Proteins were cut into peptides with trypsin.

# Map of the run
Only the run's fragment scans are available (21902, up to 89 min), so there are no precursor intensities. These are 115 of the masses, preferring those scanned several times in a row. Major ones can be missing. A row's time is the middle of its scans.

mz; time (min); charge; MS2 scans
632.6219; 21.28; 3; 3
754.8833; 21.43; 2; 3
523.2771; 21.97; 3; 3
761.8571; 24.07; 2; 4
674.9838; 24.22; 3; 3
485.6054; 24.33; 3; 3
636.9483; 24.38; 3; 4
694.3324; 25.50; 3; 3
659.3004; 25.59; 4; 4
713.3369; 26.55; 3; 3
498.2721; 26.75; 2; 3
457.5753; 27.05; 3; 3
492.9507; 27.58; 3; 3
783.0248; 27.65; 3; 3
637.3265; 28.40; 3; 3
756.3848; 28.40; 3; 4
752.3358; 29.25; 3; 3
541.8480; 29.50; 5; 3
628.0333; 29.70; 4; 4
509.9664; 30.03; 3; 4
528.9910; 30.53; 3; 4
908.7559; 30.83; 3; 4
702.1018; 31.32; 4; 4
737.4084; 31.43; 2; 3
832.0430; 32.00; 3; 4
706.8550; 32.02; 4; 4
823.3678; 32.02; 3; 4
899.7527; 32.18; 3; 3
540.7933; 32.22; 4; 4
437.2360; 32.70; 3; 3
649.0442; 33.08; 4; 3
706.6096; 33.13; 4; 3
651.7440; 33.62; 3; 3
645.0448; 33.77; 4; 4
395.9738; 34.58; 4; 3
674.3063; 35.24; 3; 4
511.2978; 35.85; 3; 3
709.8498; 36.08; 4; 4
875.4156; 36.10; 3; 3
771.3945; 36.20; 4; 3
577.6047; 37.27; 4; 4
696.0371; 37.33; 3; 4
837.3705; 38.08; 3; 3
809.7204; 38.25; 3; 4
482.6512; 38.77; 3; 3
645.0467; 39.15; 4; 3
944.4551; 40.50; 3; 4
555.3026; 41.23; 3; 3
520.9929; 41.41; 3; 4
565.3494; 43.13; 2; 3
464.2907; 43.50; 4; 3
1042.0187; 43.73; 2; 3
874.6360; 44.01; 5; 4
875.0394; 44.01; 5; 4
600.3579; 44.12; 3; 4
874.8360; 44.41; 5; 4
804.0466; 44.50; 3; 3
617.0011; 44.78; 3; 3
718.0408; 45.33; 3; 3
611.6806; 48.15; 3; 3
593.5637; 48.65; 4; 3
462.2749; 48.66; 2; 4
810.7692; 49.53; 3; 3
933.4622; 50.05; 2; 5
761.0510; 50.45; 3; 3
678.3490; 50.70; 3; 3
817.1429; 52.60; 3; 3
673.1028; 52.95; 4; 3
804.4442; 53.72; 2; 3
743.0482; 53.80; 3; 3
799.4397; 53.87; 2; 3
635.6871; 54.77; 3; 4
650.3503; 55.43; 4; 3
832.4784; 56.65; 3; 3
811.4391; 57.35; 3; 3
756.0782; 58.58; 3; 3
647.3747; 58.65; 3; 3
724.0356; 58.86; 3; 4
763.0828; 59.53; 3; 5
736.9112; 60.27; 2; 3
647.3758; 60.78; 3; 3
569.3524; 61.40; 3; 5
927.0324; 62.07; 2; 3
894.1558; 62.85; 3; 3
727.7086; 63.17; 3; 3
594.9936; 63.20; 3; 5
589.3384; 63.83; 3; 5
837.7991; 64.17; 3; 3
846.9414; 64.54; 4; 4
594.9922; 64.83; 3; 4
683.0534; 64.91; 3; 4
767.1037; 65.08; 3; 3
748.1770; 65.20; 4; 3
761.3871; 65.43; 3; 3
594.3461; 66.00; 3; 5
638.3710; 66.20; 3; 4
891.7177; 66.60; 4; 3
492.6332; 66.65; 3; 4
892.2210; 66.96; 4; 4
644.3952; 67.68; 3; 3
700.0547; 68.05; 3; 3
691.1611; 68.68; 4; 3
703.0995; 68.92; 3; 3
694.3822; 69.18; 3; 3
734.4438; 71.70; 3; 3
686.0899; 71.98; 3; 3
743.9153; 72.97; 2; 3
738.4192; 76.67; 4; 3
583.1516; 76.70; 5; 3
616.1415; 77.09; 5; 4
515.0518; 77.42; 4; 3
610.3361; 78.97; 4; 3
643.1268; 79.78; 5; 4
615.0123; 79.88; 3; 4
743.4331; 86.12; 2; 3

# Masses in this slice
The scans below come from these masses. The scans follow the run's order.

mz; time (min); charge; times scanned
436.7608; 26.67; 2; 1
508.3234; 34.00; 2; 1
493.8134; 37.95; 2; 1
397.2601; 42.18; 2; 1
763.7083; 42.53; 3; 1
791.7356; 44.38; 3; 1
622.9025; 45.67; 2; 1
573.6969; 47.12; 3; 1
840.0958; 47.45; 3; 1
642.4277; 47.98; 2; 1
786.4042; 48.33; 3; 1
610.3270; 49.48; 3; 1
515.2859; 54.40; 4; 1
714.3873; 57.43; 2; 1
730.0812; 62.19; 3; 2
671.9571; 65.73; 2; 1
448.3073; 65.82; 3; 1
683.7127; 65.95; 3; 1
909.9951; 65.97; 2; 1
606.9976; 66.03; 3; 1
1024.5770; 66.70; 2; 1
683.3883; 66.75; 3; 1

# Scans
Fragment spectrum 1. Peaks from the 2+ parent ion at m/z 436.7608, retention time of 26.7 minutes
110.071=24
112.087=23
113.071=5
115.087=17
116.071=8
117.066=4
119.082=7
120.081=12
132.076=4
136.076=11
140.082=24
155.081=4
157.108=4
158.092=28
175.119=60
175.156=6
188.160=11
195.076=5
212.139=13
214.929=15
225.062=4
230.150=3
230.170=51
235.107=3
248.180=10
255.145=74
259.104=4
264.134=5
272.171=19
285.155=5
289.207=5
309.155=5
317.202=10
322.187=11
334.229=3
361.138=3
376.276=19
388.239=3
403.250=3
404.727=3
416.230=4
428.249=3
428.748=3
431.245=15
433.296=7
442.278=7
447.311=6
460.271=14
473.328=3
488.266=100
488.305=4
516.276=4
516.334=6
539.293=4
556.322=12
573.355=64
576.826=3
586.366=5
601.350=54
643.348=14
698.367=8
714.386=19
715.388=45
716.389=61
Peptide call: [+229.1629]-SAAAAPR
Estimated confidence: less likely
Fragment matches:
175.119 y(1)
272.171 y(2)
556.322 y(6)
317.202 b(1)
388.239 b(2)
601.350 b(5)
157.108 y(1)-H2O
158.092 y(1)-NH3
255.145 y(2)-NH3
539.293 y(6)-NH3
289.207 a(1)
573.355 a(5)
428.249 precursor-NH3++
285.155 int(AAAA)
112.087 imm(R-NH3)
230.170 tag ion
428.748 precursor-NH3++ isotope

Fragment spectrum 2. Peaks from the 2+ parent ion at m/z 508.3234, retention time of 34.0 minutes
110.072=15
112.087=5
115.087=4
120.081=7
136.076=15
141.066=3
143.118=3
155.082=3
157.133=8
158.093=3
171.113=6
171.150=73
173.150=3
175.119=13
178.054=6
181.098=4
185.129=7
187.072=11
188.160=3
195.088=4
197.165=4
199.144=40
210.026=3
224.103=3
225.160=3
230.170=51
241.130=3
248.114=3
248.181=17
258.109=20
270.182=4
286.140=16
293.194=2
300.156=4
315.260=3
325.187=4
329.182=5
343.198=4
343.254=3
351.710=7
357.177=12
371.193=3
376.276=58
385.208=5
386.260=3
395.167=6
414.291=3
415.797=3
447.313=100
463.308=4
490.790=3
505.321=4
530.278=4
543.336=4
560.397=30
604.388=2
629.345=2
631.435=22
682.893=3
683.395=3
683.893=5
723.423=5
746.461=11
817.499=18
Peptide call: VVADAIAK[+229.1629]
Estimated confidence: almost certain
Fragment matches:
376.276 y(1)
447.313 y(2)
560.397 y(3)
631.435 y(4)
746.461 y(5)
817.499 y(6)
199.144 b(2)
270.182 b(3)
385.208 b(4)
171.150 a(2)
143.118 int(VA-CO)
157.133 int(AI-CO)
171.113 int(VA)
185.129 int(AI)
187.072 int(AD)
258.109 int(ADA)
286.140 int(VAD)
300.156 int(DAI)
357.177 int(VADA)
371.193 int(ADAI)
230.170 tag ion

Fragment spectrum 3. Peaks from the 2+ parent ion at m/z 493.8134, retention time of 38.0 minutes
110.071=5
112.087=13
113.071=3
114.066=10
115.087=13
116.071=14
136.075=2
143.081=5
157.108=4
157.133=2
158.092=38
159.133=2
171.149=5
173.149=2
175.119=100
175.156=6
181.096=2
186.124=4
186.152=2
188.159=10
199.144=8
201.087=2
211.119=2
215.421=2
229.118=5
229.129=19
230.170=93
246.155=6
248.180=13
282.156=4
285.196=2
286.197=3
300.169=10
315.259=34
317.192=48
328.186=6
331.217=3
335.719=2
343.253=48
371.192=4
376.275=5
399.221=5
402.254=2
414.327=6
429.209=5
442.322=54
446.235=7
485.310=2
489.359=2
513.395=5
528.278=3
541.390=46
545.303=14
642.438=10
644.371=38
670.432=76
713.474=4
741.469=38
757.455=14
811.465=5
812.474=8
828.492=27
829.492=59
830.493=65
Peptide call: [+229.1629]-IVVEAAR
Estimated confidence: almost certain
Fragment matches:
175.119 y(1)
246.155 y(2)
317.192 y(3)
446.235 y(4)
545.303 y(5)
644.371 y(6)
343.253 b(1)
442.322 b(2)
541.390 b(3)
670.432 b(4)
741.469 b(5)
157.108 y(1)-H2O
158.092 y(1)-NH3
229.129 y(2)-NH3
300.169 y(3)-NH3
429.209 y(4)-NH3
528.278 y(5)-NH3
315.259 a(1)
414.327 a(2)
513.395 a(3)
642.438 a(4)
713.474 a(5)
115.087 int(AA-CO)
143.081 int(AA)
171.149 int(VV-CO)
199.144 int(VV)
201.087 int(EA)
229.118 int(VE)
328.186 int(VVE)
371.192 int(VEAA)
399.221 int(VVEA)
112.087 imm(R-NH3)
230.170 tag ion

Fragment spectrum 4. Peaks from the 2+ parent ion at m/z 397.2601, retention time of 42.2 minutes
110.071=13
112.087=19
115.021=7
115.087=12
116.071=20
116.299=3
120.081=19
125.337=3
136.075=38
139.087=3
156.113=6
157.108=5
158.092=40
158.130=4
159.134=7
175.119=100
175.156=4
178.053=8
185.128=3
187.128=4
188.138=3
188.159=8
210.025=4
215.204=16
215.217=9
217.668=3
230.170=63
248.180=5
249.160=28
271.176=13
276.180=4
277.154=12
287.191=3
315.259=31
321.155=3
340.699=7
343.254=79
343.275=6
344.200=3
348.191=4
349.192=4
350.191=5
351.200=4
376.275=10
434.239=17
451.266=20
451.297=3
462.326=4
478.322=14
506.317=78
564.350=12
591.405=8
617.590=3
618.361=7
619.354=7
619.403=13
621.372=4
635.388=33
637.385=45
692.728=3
Peptide call: unidentified

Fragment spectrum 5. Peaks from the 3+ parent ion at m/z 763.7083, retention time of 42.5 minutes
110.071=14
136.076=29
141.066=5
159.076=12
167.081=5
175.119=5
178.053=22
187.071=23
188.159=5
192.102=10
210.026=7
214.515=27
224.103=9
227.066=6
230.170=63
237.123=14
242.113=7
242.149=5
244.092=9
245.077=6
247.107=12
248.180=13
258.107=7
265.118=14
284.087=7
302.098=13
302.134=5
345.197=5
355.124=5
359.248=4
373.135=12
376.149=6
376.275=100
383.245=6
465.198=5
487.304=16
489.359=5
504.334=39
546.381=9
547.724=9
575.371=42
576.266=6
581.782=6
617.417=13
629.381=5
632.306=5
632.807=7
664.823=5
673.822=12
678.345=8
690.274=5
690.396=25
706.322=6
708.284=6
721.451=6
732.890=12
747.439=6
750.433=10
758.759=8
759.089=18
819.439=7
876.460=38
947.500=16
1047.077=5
Peptide call: YTEADQYGTTVIAGEDAQK[+229.1629]
Estimated confidence: almost certain
Fragment matches:
376.275 y(1)
504.334 y(2)
575.371 y(3)
690.396 y(4)
819.439 y(5)
876.460 y(6)
947.500 y(7)
265.118 b(2)
465.198 b(4)
708.284 b(6)
359.248 y(1)-NH3
487.304 y(2)-NH3
247.107 b(2)-H2O
376.149 b(3)-H2O
690.274 b(6)-H2O
237.123 a(2)
141.066 int(GT-H2O)
159.076 int(GT)
187.071 int(AD)
227.066 int(ED-H2O)
242.149 int(IAG)
244.092 int(DQ)
245.077 int(ED)
258.107 int(AGE)
284.087 int(GED-H2O)
302.098 int(GED)
302.134 int(TEA)
373.135 int(AGED)
136.076 imm(Y)
230.170 tag ion

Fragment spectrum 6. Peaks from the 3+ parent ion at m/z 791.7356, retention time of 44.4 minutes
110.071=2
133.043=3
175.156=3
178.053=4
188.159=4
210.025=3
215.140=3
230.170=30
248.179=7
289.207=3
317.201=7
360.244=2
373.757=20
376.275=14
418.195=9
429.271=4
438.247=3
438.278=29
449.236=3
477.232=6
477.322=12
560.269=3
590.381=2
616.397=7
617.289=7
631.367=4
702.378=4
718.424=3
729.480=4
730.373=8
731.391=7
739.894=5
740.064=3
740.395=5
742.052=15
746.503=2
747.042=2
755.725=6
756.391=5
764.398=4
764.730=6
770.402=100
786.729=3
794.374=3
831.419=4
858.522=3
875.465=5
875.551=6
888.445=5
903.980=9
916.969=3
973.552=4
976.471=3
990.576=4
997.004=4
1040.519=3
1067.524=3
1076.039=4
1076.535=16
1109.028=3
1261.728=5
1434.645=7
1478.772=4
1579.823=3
Peptide call: [+229.1629]-SC[+57.0215]M[+15.9949]GLTGC[+57.0215]GTIDELRTK[+229.1629]
Estimated confidence: almost certain
Fragment matches:
376.275 y(1)
477.322 y(2)
746.503 y(4)
373.757 y(4)++
875.551 y(5)
438.278 y(5)++
990.576 y(6)
1261.728 y(9)
631.367 y(9)++
1478.772 y(11)
739.894 y(11)++
1579.823 y(12)
875.465 y(14)++
317.201 b(1)
477.232 b(2)
794.374 b(5)
616.397 y(3)-NH3
729.480 y(4)-NH3
858.522 y(5)-NH3
429.271 y(5)-H2O++
973.552 y(6)-NH3
702.378 y(10)-H2O++
560.269 b(3)-CH4SO
617.289 b(4)-CH4SO
730.373 b(5)-CH4SO
831.419 b(6)-CH4SO
888.445 b(7)-CH4SO
1434.645 b(12)-CH4SO
289.207 a(1)
449.236 a(2)
770.402 precursor-CH4SO+++
133.043 imm(C(cam))
230.170 tag ion
740.395 y(11)++ isotope

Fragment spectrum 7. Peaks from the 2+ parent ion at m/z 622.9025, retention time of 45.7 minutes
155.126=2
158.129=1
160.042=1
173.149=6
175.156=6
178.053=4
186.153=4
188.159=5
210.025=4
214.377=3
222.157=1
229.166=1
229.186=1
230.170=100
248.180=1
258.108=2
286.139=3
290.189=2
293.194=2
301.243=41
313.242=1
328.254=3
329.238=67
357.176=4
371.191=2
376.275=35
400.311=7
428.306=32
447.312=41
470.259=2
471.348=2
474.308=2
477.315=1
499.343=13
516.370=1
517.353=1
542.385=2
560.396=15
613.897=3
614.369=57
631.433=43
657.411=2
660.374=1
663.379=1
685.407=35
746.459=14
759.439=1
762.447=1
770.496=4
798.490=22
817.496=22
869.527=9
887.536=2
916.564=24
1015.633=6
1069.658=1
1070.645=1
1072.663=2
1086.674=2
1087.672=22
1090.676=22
Relative to scan 2, the neutral mass is about 229.16 Da heavier. Shared peaks include that scan's y(1), y(2), y(3), y(4), y(5) and y(6). Moved by the same mass: that scan's b(2) to 428.306, b(3) to 499.343, b(4) to 614.369.
Peptide call: [+229.1629]-VVADAIAK[+229.1629]
Estimated confidence: almost certain
Fragment matches:
376.275 y(1)
447.312 y(2)
560.396 y(3)
631.433 y(4)
746.459 y(5)
817.496 y(6)
916.564 y(7)
329.238 b(1)
428.306 b(2)
499.343 b(3)
614.369 b(4)
685.407 b(5)
798.490 b(6)
869.527 b(7)
542.385 y(3)-H2O
301.243 a(1)
400.311 a(2)
471.348 a(3)
657.411 a(5)
770.496 a(6)
613.897 precursor-H2O++
258.108 int(ADA)
286.139 int(VAD)
357.176 int(VADA)
371.191 int(ADAI)
230.170 tag ion

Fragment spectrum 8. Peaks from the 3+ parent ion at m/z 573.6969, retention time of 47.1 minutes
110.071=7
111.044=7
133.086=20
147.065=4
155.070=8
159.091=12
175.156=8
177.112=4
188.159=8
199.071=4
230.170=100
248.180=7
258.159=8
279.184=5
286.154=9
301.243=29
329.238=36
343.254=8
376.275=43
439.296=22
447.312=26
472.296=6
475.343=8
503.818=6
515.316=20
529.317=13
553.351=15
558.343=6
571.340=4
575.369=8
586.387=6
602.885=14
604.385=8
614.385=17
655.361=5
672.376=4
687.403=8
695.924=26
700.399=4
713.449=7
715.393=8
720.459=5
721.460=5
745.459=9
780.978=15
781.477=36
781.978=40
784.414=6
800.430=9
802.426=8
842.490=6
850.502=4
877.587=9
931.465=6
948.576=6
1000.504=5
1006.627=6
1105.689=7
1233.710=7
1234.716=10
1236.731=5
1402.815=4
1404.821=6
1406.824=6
Peptide call: [+229.1629]-VWVVEGSK[+229.1629]K[+229.1629]
Estimated confidence: almost certain
Fragment matches:
376.275 y(1)
877.587 y(4)
439.296 y(4)++
1006.627 y(5)
503.818 y(5)++
1105.689 y(6)
553.351 y(6)++
602.885 y(7)++
695.924 y(8)++
329.238 b(1)
515.316 b(2)
614.385 b(3)
713.449 b(4)
842.490 b(5)
301.243 a(1)
586.387 a(3)
159.091 imm(W)
230.170 tag ion

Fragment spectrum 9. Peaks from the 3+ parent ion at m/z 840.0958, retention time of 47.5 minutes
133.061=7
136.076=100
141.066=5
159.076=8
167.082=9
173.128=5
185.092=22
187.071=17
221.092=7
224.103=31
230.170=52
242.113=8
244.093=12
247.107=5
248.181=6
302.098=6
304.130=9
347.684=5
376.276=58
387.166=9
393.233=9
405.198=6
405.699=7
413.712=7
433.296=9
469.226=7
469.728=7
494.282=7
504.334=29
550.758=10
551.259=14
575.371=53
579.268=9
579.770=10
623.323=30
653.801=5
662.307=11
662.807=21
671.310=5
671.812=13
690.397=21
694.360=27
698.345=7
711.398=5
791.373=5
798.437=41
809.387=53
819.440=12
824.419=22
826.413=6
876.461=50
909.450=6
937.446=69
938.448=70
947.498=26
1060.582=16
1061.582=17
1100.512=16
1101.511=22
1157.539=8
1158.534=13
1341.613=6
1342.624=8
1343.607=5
Against scan 5, this peptide measures about 229.16 Da heavier. Shared peaks include scan 5's y(1), y(2), y(3), y(4), y(5), y(6) and y(7). Shifted by that mass: that scan's b(2) to 494.282, b(4) to 694.360, b(6) to 937.446.
Peptide call: [+229.1629]-YTEADQYGTTVIAGEDAQK[+229.1629]
Estimated confidence: almost certain
Fragment matches:
376.276 y(1)
504.334 y(2)
575.371 y(3)
690.397 y(4)
819.440 y(5)
876.461 y(6)
947.498 y(7)
1060.582 y(8)
393.233 b(1)
494.282 b(2)
623.323 b(3)
694.360 b(4)
809.387 b(5)
937.446 b(6)
1100.512 b(7)
1157.539 b(8)
791.373 b(5)-H2O
1341.613 b(10)-H2O
909.450 a(6)
141.066 int(GT-H2O)
159.076 int(GT)
187.071 int(AD)
221.092 int(YG)
244.093 int(DQ)
302.098 int(GED)
136.076 imm(Y)
230.170 tag ion
938.448 b(6) isotope
1061.582 y(8) isotope
1101.511 b(7) isotope
1342.624 b(10)-H2O isotope

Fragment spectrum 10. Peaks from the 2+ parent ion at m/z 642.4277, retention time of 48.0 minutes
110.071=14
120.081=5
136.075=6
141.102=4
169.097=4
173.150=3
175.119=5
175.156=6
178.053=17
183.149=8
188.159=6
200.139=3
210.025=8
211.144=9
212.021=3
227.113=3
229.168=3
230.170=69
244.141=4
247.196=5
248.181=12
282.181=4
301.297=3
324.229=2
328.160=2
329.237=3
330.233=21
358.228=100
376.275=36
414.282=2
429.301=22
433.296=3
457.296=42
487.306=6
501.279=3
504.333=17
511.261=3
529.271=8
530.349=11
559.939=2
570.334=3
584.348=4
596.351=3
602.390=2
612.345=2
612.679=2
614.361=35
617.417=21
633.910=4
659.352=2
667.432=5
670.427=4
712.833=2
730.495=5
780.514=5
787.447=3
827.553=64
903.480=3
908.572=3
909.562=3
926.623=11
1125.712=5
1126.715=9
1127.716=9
Peptide call: [+229.1629]-QVPILQK[+229.1629]
Estimated confidence: almost certain
Fragment matches:
376.275 y(1)
504.333 y(2)
617.417 y(3)
730.495 y(4)
827.553 y(5)
414.282 y(5)++
926.623 y(6)
358.228 b(1)
457.296 b(2)
667.432 b(4)
780.514 b(5)
908.572 b(6)
487.306 y(2)-NH3
330.233 a(1)
429.301 a(2)
633.910 precursor-NH3++
183.149 int(PI-CO)
211.144 int(PI)
324.229 int(PIL)
230.170 tag ion

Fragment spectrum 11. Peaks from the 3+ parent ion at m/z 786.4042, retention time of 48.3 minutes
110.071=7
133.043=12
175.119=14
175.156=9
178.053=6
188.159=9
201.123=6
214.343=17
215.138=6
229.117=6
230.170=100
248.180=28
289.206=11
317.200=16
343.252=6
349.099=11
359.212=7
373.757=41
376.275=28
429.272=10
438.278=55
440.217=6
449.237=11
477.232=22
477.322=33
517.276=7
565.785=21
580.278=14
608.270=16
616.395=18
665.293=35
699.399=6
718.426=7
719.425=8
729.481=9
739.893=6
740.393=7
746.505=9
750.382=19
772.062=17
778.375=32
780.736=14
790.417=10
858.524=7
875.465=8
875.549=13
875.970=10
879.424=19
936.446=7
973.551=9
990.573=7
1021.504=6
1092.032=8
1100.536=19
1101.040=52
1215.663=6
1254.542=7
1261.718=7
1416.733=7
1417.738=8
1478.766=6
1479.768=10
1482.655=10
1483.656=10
Compared with scan 6, the neutral mass is about 15.99 Da lighter. The peaks in common include scan 6's y(4)++, y(5), y(5)++, y(6), y(9), y(11), y(11)++ and y(14)++. Moved by the same mass: scan 6's b(5) to 778.375.
Peptide call: [+229.1629]-SC[+57.0215]MGLTGC[+57.0215]GTIDELRTK[+229.1629]
Estimated confidence: almost certain
Fragment matches:
376.275 y(1)
477.322 y(2)
746.505 y(4)
373.757 y(4)++
875.549 y(5)
438.278 y(5)++
990.573 y(6)
1261.718 y(9)
1478.766 y(11)
739.893 y(11)++
790.417 y(12)++
875.465 y(14)++
317.200 b(1)
477.232 b(2)
608.270 b(3)
665.293 b(4)
778.375 b(5)
879.424 b(6)
936.446 b(7)
1254.542 b(10)
1482.655 b(12)
616.395 y(3)-NH3
729.481 y(4)-NH3
858.524 y(5)-NH3
429.272 y(5)-H2O++
973.551 y(6)-NH3
289.206 a(1)
449.237 a(2)
580.278 a(3)
750.382 a(5)
780.736 precursor-NH3+++
201.123 int(ID-CO)
215.138 int(LT)
229.117 int(ID)
349.099 int(C[+57.0215]MG)
133.043 imm(C(cam))
230.170 tag ion
740.393 y(11)++ isotope
875.970 y(14)++ isotope
1479.768 y(11) isotope
1483.656 b(12) isotope

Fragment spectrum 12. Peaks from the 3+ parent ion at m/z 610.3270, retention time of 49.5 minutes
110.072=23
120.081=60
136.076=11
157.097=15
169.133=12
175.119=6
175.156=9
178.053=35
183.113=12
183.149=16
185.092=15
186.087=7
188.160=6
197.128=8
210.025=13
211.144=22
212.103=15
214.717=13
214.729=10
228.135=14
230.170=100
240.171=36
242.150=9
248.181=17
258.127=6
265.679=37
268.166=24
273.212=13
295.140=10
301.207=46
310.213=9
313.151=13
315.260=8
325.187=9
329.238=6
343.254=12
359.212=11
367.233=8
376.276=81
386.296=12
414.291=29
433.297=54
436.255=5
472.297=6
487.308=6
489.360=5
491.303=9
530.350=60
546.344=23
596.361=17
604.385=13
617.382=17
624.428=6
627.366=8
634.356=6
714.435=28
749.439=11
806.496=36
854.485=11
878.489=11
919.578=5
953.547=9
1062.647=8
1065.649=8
Peptide call: INAEDPNTFLPSPGK[+229.1629]
Estimated confidence: highly likely
Fragment matches:
376.276 y(1)
433.297 y(2)
530.350 y(3)
265.679 y(3)++
617.382 y(4)
714.435 y(5)
228.135 b(2)
295.140 int(PNT-H2O)
313.151 int(PNT)
120.081 imm(F)
230.170 tag ion

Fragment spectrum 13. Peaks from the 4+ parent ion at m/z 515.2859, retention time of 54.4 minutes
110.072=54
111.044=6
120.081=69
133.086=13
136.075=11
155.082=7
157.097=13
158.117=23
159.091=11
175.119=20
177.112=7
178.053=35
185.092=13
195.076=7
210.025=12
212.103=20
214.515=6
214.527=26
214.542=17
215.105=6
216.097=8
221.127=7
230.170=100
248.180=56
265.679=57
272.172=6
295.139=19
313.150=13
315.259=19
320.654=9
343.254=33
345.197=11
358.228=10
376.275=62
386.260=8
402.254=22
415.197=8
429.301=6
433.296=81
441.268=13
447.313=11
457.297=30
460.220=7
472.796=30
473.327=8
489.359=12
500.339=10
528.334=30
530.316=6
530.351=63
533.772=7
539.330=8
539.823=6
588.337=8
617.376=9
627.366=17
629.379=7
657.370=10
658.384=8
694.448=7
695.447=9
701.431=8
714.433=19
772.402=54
Compared with scan 12, the neutral mass is about 229.16 Da heavier. The peaks in common include that scan's y(1), y(2), y(3), y(3)++, y(4) and y(5). Shifted by that mass: that scan's b(2) to 457.297.
Peptide call: [+229.1629]-INAEDPNTFLPSPGK[+229.1629]
Estimated confidence: almost certain
Fragment matches:
376.275 y(1)
433.296 y(2)
530.351 y(3)
265.679 y(3)++
617.376 y(4)
714.433 y(5)
343.254 b(1)
457.297 b(2)
528.334 b(3)
657.370 b(4)
772.402 b(5)
315.259 a(1)
429.301 a(2)
500.339 a(3)
629.379 a(4)
155.082 int(PG)
157.097 int(PS-CO)
185.092 int(PS)
212.103 int(PN)
216.097 int(NT)
295.139 int(PNT-H2O)
313.150 int(PNT)
460.220 int(PNTF)
120.081 imm(F)
230.170 tag ion

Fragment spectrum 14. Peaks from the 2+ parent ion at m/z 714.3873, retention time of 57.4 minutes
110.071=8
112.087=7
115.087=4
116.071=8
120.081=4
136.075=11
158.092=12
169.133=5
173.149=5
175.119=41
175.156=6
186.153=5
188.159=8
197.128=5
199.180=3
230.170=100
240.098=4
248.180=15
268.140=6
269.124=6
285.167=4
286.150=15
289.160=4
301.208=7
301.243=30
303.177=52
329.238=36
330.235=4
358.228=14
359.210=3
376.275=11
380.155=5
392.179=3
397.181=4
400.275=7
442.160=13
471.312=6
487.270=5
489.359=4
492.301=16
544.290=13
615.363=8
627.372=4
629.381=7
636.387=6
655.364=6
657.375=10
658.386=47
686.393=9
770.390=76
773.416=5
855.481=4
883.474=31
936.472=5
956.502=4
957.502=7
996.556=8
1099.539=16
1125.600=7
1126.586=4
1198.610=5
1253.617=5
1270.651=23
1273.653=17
Peptide call: [+229.1629]-VYYDLLEQR
Estimated confidence: almost certain
Fragment matches:
175.119 y(1)
303.177 y(2)
658.386 y(5)
773.416 y(6)
936.472 y(7)
1099.539 y(8)
329.238 b(1)
492.301 b(2)
655.364 b(3)
770.390 b(4)
883.474 b(5)
996.556 b(6)
1125.600 b(7)
158.092 y(1)-NH3
285.167 y(2)-H2O
286.150 y(2)-NH3
301.243 a(1)
627.372 a(3)
855.481 a(5)
392.179 int(YDL)
442.160 int(YYD)
112.087 imm(R-NH3)
136.075 imm(Y)
230.170 tag ion

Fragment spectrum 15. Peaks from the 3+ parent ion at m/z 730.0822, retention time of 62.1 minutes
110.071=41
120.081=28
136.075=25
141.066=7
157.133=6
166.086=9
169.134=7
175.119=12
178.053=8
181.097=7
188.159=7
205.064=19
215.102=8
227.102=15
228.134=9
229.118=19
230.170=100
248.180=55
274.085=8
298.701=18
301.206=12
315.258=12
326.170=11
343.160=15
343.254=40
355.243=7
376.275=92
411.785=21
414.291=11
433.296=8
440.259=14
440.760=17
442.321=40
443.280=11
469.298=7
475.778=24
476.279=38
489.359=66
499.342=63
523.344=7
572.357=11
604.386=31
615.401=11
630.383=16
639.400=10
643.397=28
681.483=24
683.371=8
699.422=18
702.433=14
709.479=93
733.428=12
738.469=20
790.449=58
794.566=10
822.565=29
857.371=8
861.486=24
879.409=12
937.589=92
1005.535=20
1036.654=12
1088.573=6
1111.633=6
Peptide call: [+229.1629]-LVGPLIDVM[+15.9949]GSAGEDLK[+229.1629]
Estimated confidence: almost certain
Fragment matches:
376.275 y(1)
489.359 y(2)
604.386 y(3)
733.428 y(4)
790.449 y(5)
861.486 y(6)
1005.535 y(8)
343.254 b(1)
442.321 b(2)
499.342 b(3)
709.479 b(5)
822.565 b(6)
937.589 b(7)
1036.654 b(8)
1088.573 y(9)-CH4SO
315.258 a(1)
681.483 a(5)
794.566 a(6)
205.064 int(M[+15.9949]G)
215.102 int(DV)
229.118 int(ID)
230.170 tag ion

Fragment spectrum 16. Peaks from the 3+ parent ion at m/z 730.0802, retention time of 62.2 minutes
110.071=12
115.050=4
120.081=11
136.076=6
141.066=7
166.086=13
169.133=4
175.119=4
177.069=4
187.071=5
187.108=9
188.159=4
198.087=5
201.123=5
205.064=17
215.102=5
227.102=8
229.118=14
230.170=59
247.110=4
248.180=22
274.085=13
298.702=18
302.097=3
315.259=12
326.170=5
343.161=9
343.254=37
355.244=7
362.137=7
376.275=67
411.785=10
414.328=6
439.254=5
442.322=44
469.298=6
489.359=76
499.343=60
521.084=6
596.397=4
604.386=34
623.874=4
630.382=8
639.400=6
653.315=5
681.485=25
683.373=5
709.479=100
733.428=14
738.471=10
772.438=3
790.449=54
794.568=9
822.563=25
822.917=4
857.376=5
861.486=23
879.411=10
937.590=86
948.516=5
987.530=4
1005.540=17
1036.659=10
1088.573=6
Same precursor as scan 15 and at about the same time. Recurring here: scan 15's b(8), y(1), y(2), y(3), y(4), y(5), y(6) and y(8).
Peptide call: [+229.1629]-LVGPLIDVM[+15.9949]GSAGEDLK[+229.1629]
Estimated confidence: almost certain
Fragment matches:
376.275 y(1)
489.359 y(2)
604.386 y(3)
733.428 y(4)
790.449 y(5)
861.486 y(6)
948.516 y(7)
1005.540 y(8)
343.254 b(1)
442.322 b(2)
499.343 b(3)
596.397 b(4)
709.479 b(5)
822.563 b(6)
937.590 b(7)
1036.659 b(8)
772.438 y(5)-H2O
987.530 y(8)-H2O
1088.573 y(9)-CH4SO
315.259 a(1)
414.328 a(2)
681.485 a(5)
794.568 a(6)
177.069 int(M[+15.9949]G-CO)
187.071 int(GE)
187.108 int(DV-CO)
201.123 int(ID-CO)
205.064 int(M[+15.9949]G)
215.102 int(DV)
229.118 int(ID)
247.110 int(VM[+15.9949])
302.097 int(GED)
362.137 int(DVM[+15.9949])
439.254 int(PLID)
230.170 tag ion

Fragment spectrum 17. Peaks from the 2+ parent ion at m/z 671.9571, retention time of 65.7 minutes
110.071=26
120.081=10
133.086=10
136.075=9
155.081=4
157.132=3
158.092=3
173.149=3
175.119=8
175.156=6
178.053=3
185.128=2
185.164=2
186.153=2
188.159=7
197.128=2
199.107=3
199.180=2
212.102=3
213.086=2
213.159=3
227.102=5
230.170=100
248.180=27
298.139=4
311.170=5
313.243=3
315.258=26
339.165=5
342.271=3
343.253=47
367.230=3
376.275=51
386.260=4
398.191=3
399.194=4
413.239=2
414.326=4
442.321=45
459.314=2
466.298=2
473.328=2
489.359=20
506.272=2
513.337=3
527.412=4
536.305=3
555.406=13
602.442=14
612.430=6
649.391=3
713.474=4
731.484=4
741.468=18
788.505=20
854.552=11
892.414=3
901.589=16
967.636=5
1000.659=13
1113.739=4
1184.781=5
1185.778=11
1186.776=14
Peptide call: [+229.1629]-IVIGELLK[+229.1629]
Estimated confidence: almost certain
Fragment matches:
376.275 y(1)
489.359 y(2)
602.442 y(3)
731.484 y(4)
788.505 y(5)
901.589 y(6)
1000.659 y(7)
343.253 b(1)
442.321 b(2)
555.406 b(3)
612.430 b(4)
741.468 b(5)
854.552 b(6)
967.636 b(7)
713.474 y(4)-H2O
315.258 a(1)
414.326 a(2)
527.412 a(3)
185.164 int(VI-CO)
213.159 int(VI)
413.239 int(IGEL)
230.170 tag ion

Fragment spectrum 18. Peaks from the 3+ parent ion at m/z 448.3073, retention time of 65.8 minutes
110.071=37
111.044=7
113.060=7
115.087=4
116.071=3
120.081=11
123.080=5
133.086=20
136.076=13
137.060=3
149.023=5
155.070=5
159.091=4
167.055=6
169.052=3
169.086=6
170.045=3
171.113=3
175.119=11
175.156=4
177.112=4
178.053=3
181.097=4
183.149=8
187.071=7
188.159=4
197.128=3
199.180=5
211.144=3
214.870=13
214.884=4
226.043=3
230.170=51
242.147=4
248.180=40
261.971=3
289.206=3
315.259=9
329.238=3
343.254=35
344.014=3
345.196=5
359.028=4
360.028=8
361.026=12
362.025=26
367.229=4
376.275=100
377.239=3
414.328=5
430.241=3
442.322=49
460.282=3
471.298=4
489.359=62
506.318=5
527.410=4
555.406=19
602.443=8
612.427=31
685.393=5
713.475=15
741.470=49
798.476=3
Same neutral mass as scan 17, at another charge and at about the same time. Recurring here: scan 17's b(1), b(2), b(3), b(4), b(5), y(1), y(2) and y(3).
Peptide call: [+229.1629]-IVIGELLK[+229.1629]
Estimated confidence: almost certain
Fragment matches:
376.275 y(1)
489.359 y(2)
602.443 y(3)
343.254 b(1)
442.322 b(2)
555.406 b(3)
612.427 b(4)
741.470 b(5)
713.475 y(4)-H2O
315.259 a(1)
414.328 a(2)
527.410 a(3)
171.113 int(IG)
187.071 int(GE)
230.170 tag ion

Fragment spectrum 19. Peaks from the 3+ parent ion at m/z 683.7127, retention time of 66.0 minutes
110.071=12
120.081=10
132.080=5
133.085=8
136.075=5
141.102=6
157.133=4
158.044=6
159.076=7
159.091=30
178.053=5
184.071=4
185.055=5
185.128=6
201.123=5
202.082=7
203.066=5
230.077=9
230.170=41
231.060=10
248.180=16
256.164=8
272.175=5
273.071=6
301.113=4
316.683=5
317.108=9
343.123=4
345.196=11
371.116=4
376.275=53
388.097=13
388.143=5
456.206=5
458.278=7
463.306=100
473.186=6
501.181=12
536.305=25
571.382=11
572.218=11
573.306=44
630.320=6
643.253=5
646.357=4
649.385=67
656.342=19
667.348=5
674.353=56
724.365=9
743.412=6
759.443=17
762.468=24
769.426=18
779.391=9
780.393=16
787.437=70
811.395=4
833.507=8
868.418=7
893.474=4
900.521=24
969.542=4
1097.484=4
Peptide call: [+229.1629]-DIDTLISNN[+0.9840]ALWSK[+229.1629]
Estimated confidence: about even
Other possibilities: [+229.1629]-DIDTLISN[+0.9840]NALWSK[+229.1629] - about even
These differ only in where the modification sits.
Fragment matches, assuming the first:
376.275 y(1)
463.306 y(2)
649.385 y(3)
762.468 y(4)
833.507 y(5)
345.196 b(1)
458.278 b(2)
573.306 b(3)
674.353 b(4)
787.437 b(5)
900.521 b(6)
316.683 y(3)-NH3++
656.342 b(4)-H2O
769.426 b(5)-H2O
969.542 b(7)-H2O
646.357 a(4)
759.443 a(5)
157.133 int(AL-CO)
184.071 int(SN-H2O)
185.128 int(AL)
201.123 int(IS)
202.082 int(SN)
230.077 int(NN[+0.9840])
301.113 int(NN[+0.9840]A)
317.108 int(SNN[+0.9840])
388.143 int(SNN[+0.9840]A)
159.091 imm(W)
230.170 tag ion

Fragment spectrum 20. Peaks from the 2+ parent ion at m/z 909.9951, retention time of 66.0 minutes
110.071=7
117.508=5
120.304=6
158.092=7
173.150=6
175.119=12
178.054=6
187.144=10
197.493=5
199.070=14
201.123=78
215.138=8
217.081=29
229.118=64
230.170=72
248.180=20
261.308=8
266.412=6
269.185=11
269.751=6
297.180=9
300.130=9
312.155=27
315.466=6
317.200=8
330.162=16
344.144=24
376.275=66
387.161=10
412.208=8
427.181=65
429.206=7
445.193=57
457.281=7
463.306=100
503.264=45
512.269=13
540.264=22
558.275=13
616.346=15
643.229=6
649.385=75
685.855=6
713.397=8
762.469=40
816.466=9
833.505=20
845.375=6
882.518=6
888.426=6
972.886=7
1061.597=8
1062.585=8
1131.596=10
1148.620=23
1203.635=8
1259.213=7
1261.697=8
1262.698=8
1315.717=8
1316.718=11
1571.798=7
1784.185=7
Peptide call: DIDTLISNNALWSK[+229.1629]
Estimated confidence: almost certain
Fragment matches:
376.275 y(1)
463.306 y(2)
649.385 y(3)
762.469 y(4)
833.505 y(5)
1061.597 y(7)
1148.620 y(8)
1261.697 y(9)
229.118 b(2)
344.144 b(3)
445.193 b(4)
558.275 b(5)
1131.596 y(8)-NH3
427.181 b(4)-H2O
540.264 b(5)-H2O
201.123 a(2)
187.144 int(TL-CO)
199.070 int(DT-H2O)
215.138 int(TL)
217.081 int(DT)
300.130 int(NNA)
312.155 int(IDT-H2O)
330.162 int(IDT)
387.161 int(SNNA)
429.206 int(ISNN)
230.170 tag ion
1262.698 y(9) isotope

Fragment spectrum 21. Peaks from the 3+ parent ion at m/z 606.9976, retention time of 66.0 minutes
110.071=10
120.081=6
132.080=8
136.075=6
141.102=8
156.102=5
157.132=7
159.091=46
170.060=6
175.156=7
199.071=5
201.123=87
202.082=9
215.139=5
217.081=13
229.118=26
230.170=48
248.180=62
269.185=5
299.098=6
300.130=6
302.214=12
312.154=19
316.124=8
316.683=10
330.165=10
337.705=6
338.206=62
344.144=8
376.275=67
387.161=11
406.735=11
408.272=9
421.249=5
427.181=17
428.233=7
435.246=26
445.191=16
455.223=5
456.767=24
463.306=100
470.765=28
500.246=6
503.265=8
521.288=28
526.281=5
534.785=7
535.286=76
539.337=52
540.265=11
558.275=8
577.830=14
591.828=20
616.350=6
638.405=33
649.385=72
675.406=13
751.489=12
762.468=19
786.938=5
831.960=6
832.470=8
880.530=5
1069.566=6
Same neutral mass as scan 20, in a different charge state and at about the same time. The peaks in common include that scan's b(2), b(3), b(4), b(5), y(1), y(2), y(3) and y(4).
Peptide call: DIDTLISNNALWSK[+229.1629]
Estimated confidence: almost certain
Fragment matches:
376.275 y(1)
463.306 y(2)
649.385 y(3)
762.468 y(4)
229.118 b(2)
344.144 b(3)
445.191 b(4)
558.275 b(5)
316.683 y(3)-NH3++
786.938 y(12)-H2O++
427.181 b(4)-H2O
540.265 b(5)-H2O
201.123 a(2)
300.130 int(NNA)
312.154 int(IDT-H2O)
316.124 int(SNN)
330.165 int(IDT)
387.161 int(SNNA)
159.091 imm(W)
230.170 tag ion

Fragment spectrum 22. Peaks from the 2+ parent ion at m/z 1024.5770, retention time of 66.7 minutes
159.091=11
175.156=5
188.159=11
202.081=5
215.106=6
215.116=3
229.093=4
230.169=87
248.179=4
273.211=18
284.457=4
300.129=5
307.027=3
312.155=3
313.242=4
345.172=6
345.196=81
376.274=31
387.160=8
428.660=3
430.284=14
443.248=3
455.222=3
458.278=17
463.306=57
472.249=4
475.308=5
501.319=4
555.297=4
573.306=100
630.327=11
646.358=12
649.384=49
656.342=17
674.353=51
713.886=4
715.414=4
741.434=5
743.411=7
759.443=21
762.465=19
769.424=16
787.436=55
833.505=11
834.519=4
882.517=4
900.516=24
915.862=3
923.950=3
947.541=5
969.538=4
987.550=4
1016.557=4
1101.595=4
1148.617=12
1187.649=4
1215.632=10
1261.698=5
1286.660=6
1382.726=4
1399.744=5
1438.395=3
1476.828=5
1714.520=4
Compared with scan 20, this peptide measures about 229.16 Da heavier. Recurring here: scan 20's y(1), y(2), y(3), y(4), y(5), y(8) and y(9). Moved by the same mass: scan 20's b(2) to 458.278, b(3) to 573.306, b(4) to 674.353, b(5) to 787.436.
Peptide call: [+229.1629]-DIDTLISNNALWSK[+229.1629]
Estimated confidence: almost certain
Fragment matches:
376.274 y(1)
463.306 y(2)
649.384 y(3)
762.465 y(4)
833.505 y(5)
947.541 y(6)
1148.617 y(8)
1261.698 y(9)
345.196 b(1)
458.278 b(2)
573.306 b(3)
674.353 b(4)
787.436 b(5)
900.516 b(6)
987.550 b(7)
1101.595 b(8)
1215.632 b(9)
1286.660 b(10)
1399.744 b(11)
555.297 b(3)-H2O
656.342 b(4)-H2O
769.424 b(5)-H2O
882.517 b(6)-H2O
969.538 b(7)-H2O
1382.726 b(11)-NH3
430.284 a(2)
646.358 a(4)
759.443 a(5)
202.081 int(SN)
229.093 int(NN)
300.129 int(NNA)
387.160 int(SNNA)
443.248 int(IDTL)
159.091 imm(W)
230.169 tag ion

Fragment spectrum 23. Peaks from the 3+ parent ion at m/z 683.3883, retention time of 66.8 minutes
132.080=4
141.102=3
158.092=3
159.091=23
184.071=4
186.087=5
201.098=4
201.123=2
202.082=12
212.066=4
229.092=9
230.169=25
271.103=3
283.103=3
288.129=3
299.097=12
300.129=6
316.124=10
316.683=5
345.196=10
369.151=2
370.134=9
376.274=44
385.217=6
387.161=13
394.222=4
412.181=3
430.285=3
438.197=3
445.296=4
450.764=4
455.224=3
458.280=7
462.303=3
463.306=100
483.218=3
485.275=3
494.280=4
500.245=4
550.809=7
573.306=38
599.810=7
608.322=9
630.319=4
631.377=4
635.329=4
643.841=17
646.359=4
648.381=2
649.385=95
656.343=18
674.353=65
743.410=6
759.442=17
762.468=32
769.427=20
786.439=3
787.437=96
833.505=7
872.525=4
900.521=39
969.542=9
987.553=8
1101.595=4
Same neutral mass as scan 22, in a different charge state and at about the same time. Recurring here: that scan's b(6), b(7), b(8), y(1), y(2), y(3), y(4) and y(5).
Peptide call: [+229.1629]-DIDTLISNNALWSK[+229.1629]
Estimated confidence: almost certain
Fragment matches:
376.274 y(1)
463.306 y(2)
649.385 y(3)
762.468 y(4)
833.505 y(5)
345.196 b(1)
458.280 b(2)
573.306 b(3)
674.353 b(4)
787.437 b(5)
900.521 b(6)
987.553 b(7)
1101.595 b(8)
445.296 y(2)-H2O
631.377 y(3)-H2O
316.683 y(3)-NH3++
656.343 b(4)-H2O
769.427 b(5)-H2O
969.542 b(7)-H2O
430.285 a(2)
646.359 a(4)
759.442 a(5)
872.525 a(6)
158.092 int(NA-CO)
184.071 int(SN-H2O)
186.087 int(NA)
201.098 int(NN-CO)
201.123 int(IS)
202.082 int(SN)
229.092 int(NN)
300.129 int(NNA)
316.124 int(SNN)
387.161 int(SNNA)
159.091 imm(W)
230.169 tag ion

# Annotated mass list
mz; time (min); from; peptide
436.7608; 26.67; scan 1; [+229.1629]-SAAAAPR (only a guess)
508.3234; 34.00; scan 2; VVADAIAK[+229.1629]
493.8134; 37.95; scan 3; [+229.1629]-IVVEAAR
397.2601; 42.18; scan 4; unassigned
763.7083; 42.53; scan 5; YTEADQYGTTVIAGEDAQK[+229.1629]
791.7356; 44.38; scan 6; [+229.1629]-SC[+57.0215]M[+15.9949]GLTGC[+57.0215]GTIDELRTK[+229.1629]
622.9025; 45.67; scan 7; [+229.1629]-VVADAIAK[+229.1629]
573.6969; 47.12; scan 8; [+229.1629]-VWVVEGSK[+229.1629]K[+229.1629]
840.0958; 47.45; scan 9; [+229.1629]-YTEADQYGTTVIAGEDAQK[+229.1629]
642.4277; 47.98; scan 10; [+229.1629]-QVPILQK[+229.1629]
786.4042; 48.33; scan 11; [+229.1629]-SC[+57.0215]MGLTGC[+57.0215]GTIDELRTK[+229.1629]
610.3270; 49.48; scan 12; INAEDPNTFLPSPGK[+229.1629]
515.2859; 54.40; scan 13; [+229.1629]-INAEDPNTFLPSPGK[+229.1629]
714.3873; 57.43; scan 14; [+229.1629]-VYYDLLEQR
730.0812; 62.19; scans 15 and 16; [+229.1629]-LVGPLIDVM[+15.9949]GSAGEDLK[+229.1629]
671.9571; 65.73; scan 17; [+229.1629]-IVIGELLK[+229.1629]
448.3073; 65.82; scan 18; [+229.1629]-IVIGELLK[+229.1629]
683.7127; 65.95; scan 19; [+229.1629]-DIDTLISNN[+0.9840]ALWSK[+229.1629] (site uncertain)
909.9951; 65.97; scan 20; DIDTLISNNALWSK[+229.1629]
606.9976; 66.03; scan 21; DIDTLISNNALWSK[+229.1629]
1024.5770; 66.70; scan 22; [+229.1629]-DIDTLISNNALWSK[+229.1629]
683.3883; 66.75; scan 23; [+229.1629]-DIDTLISNNALWSK[+229.1629]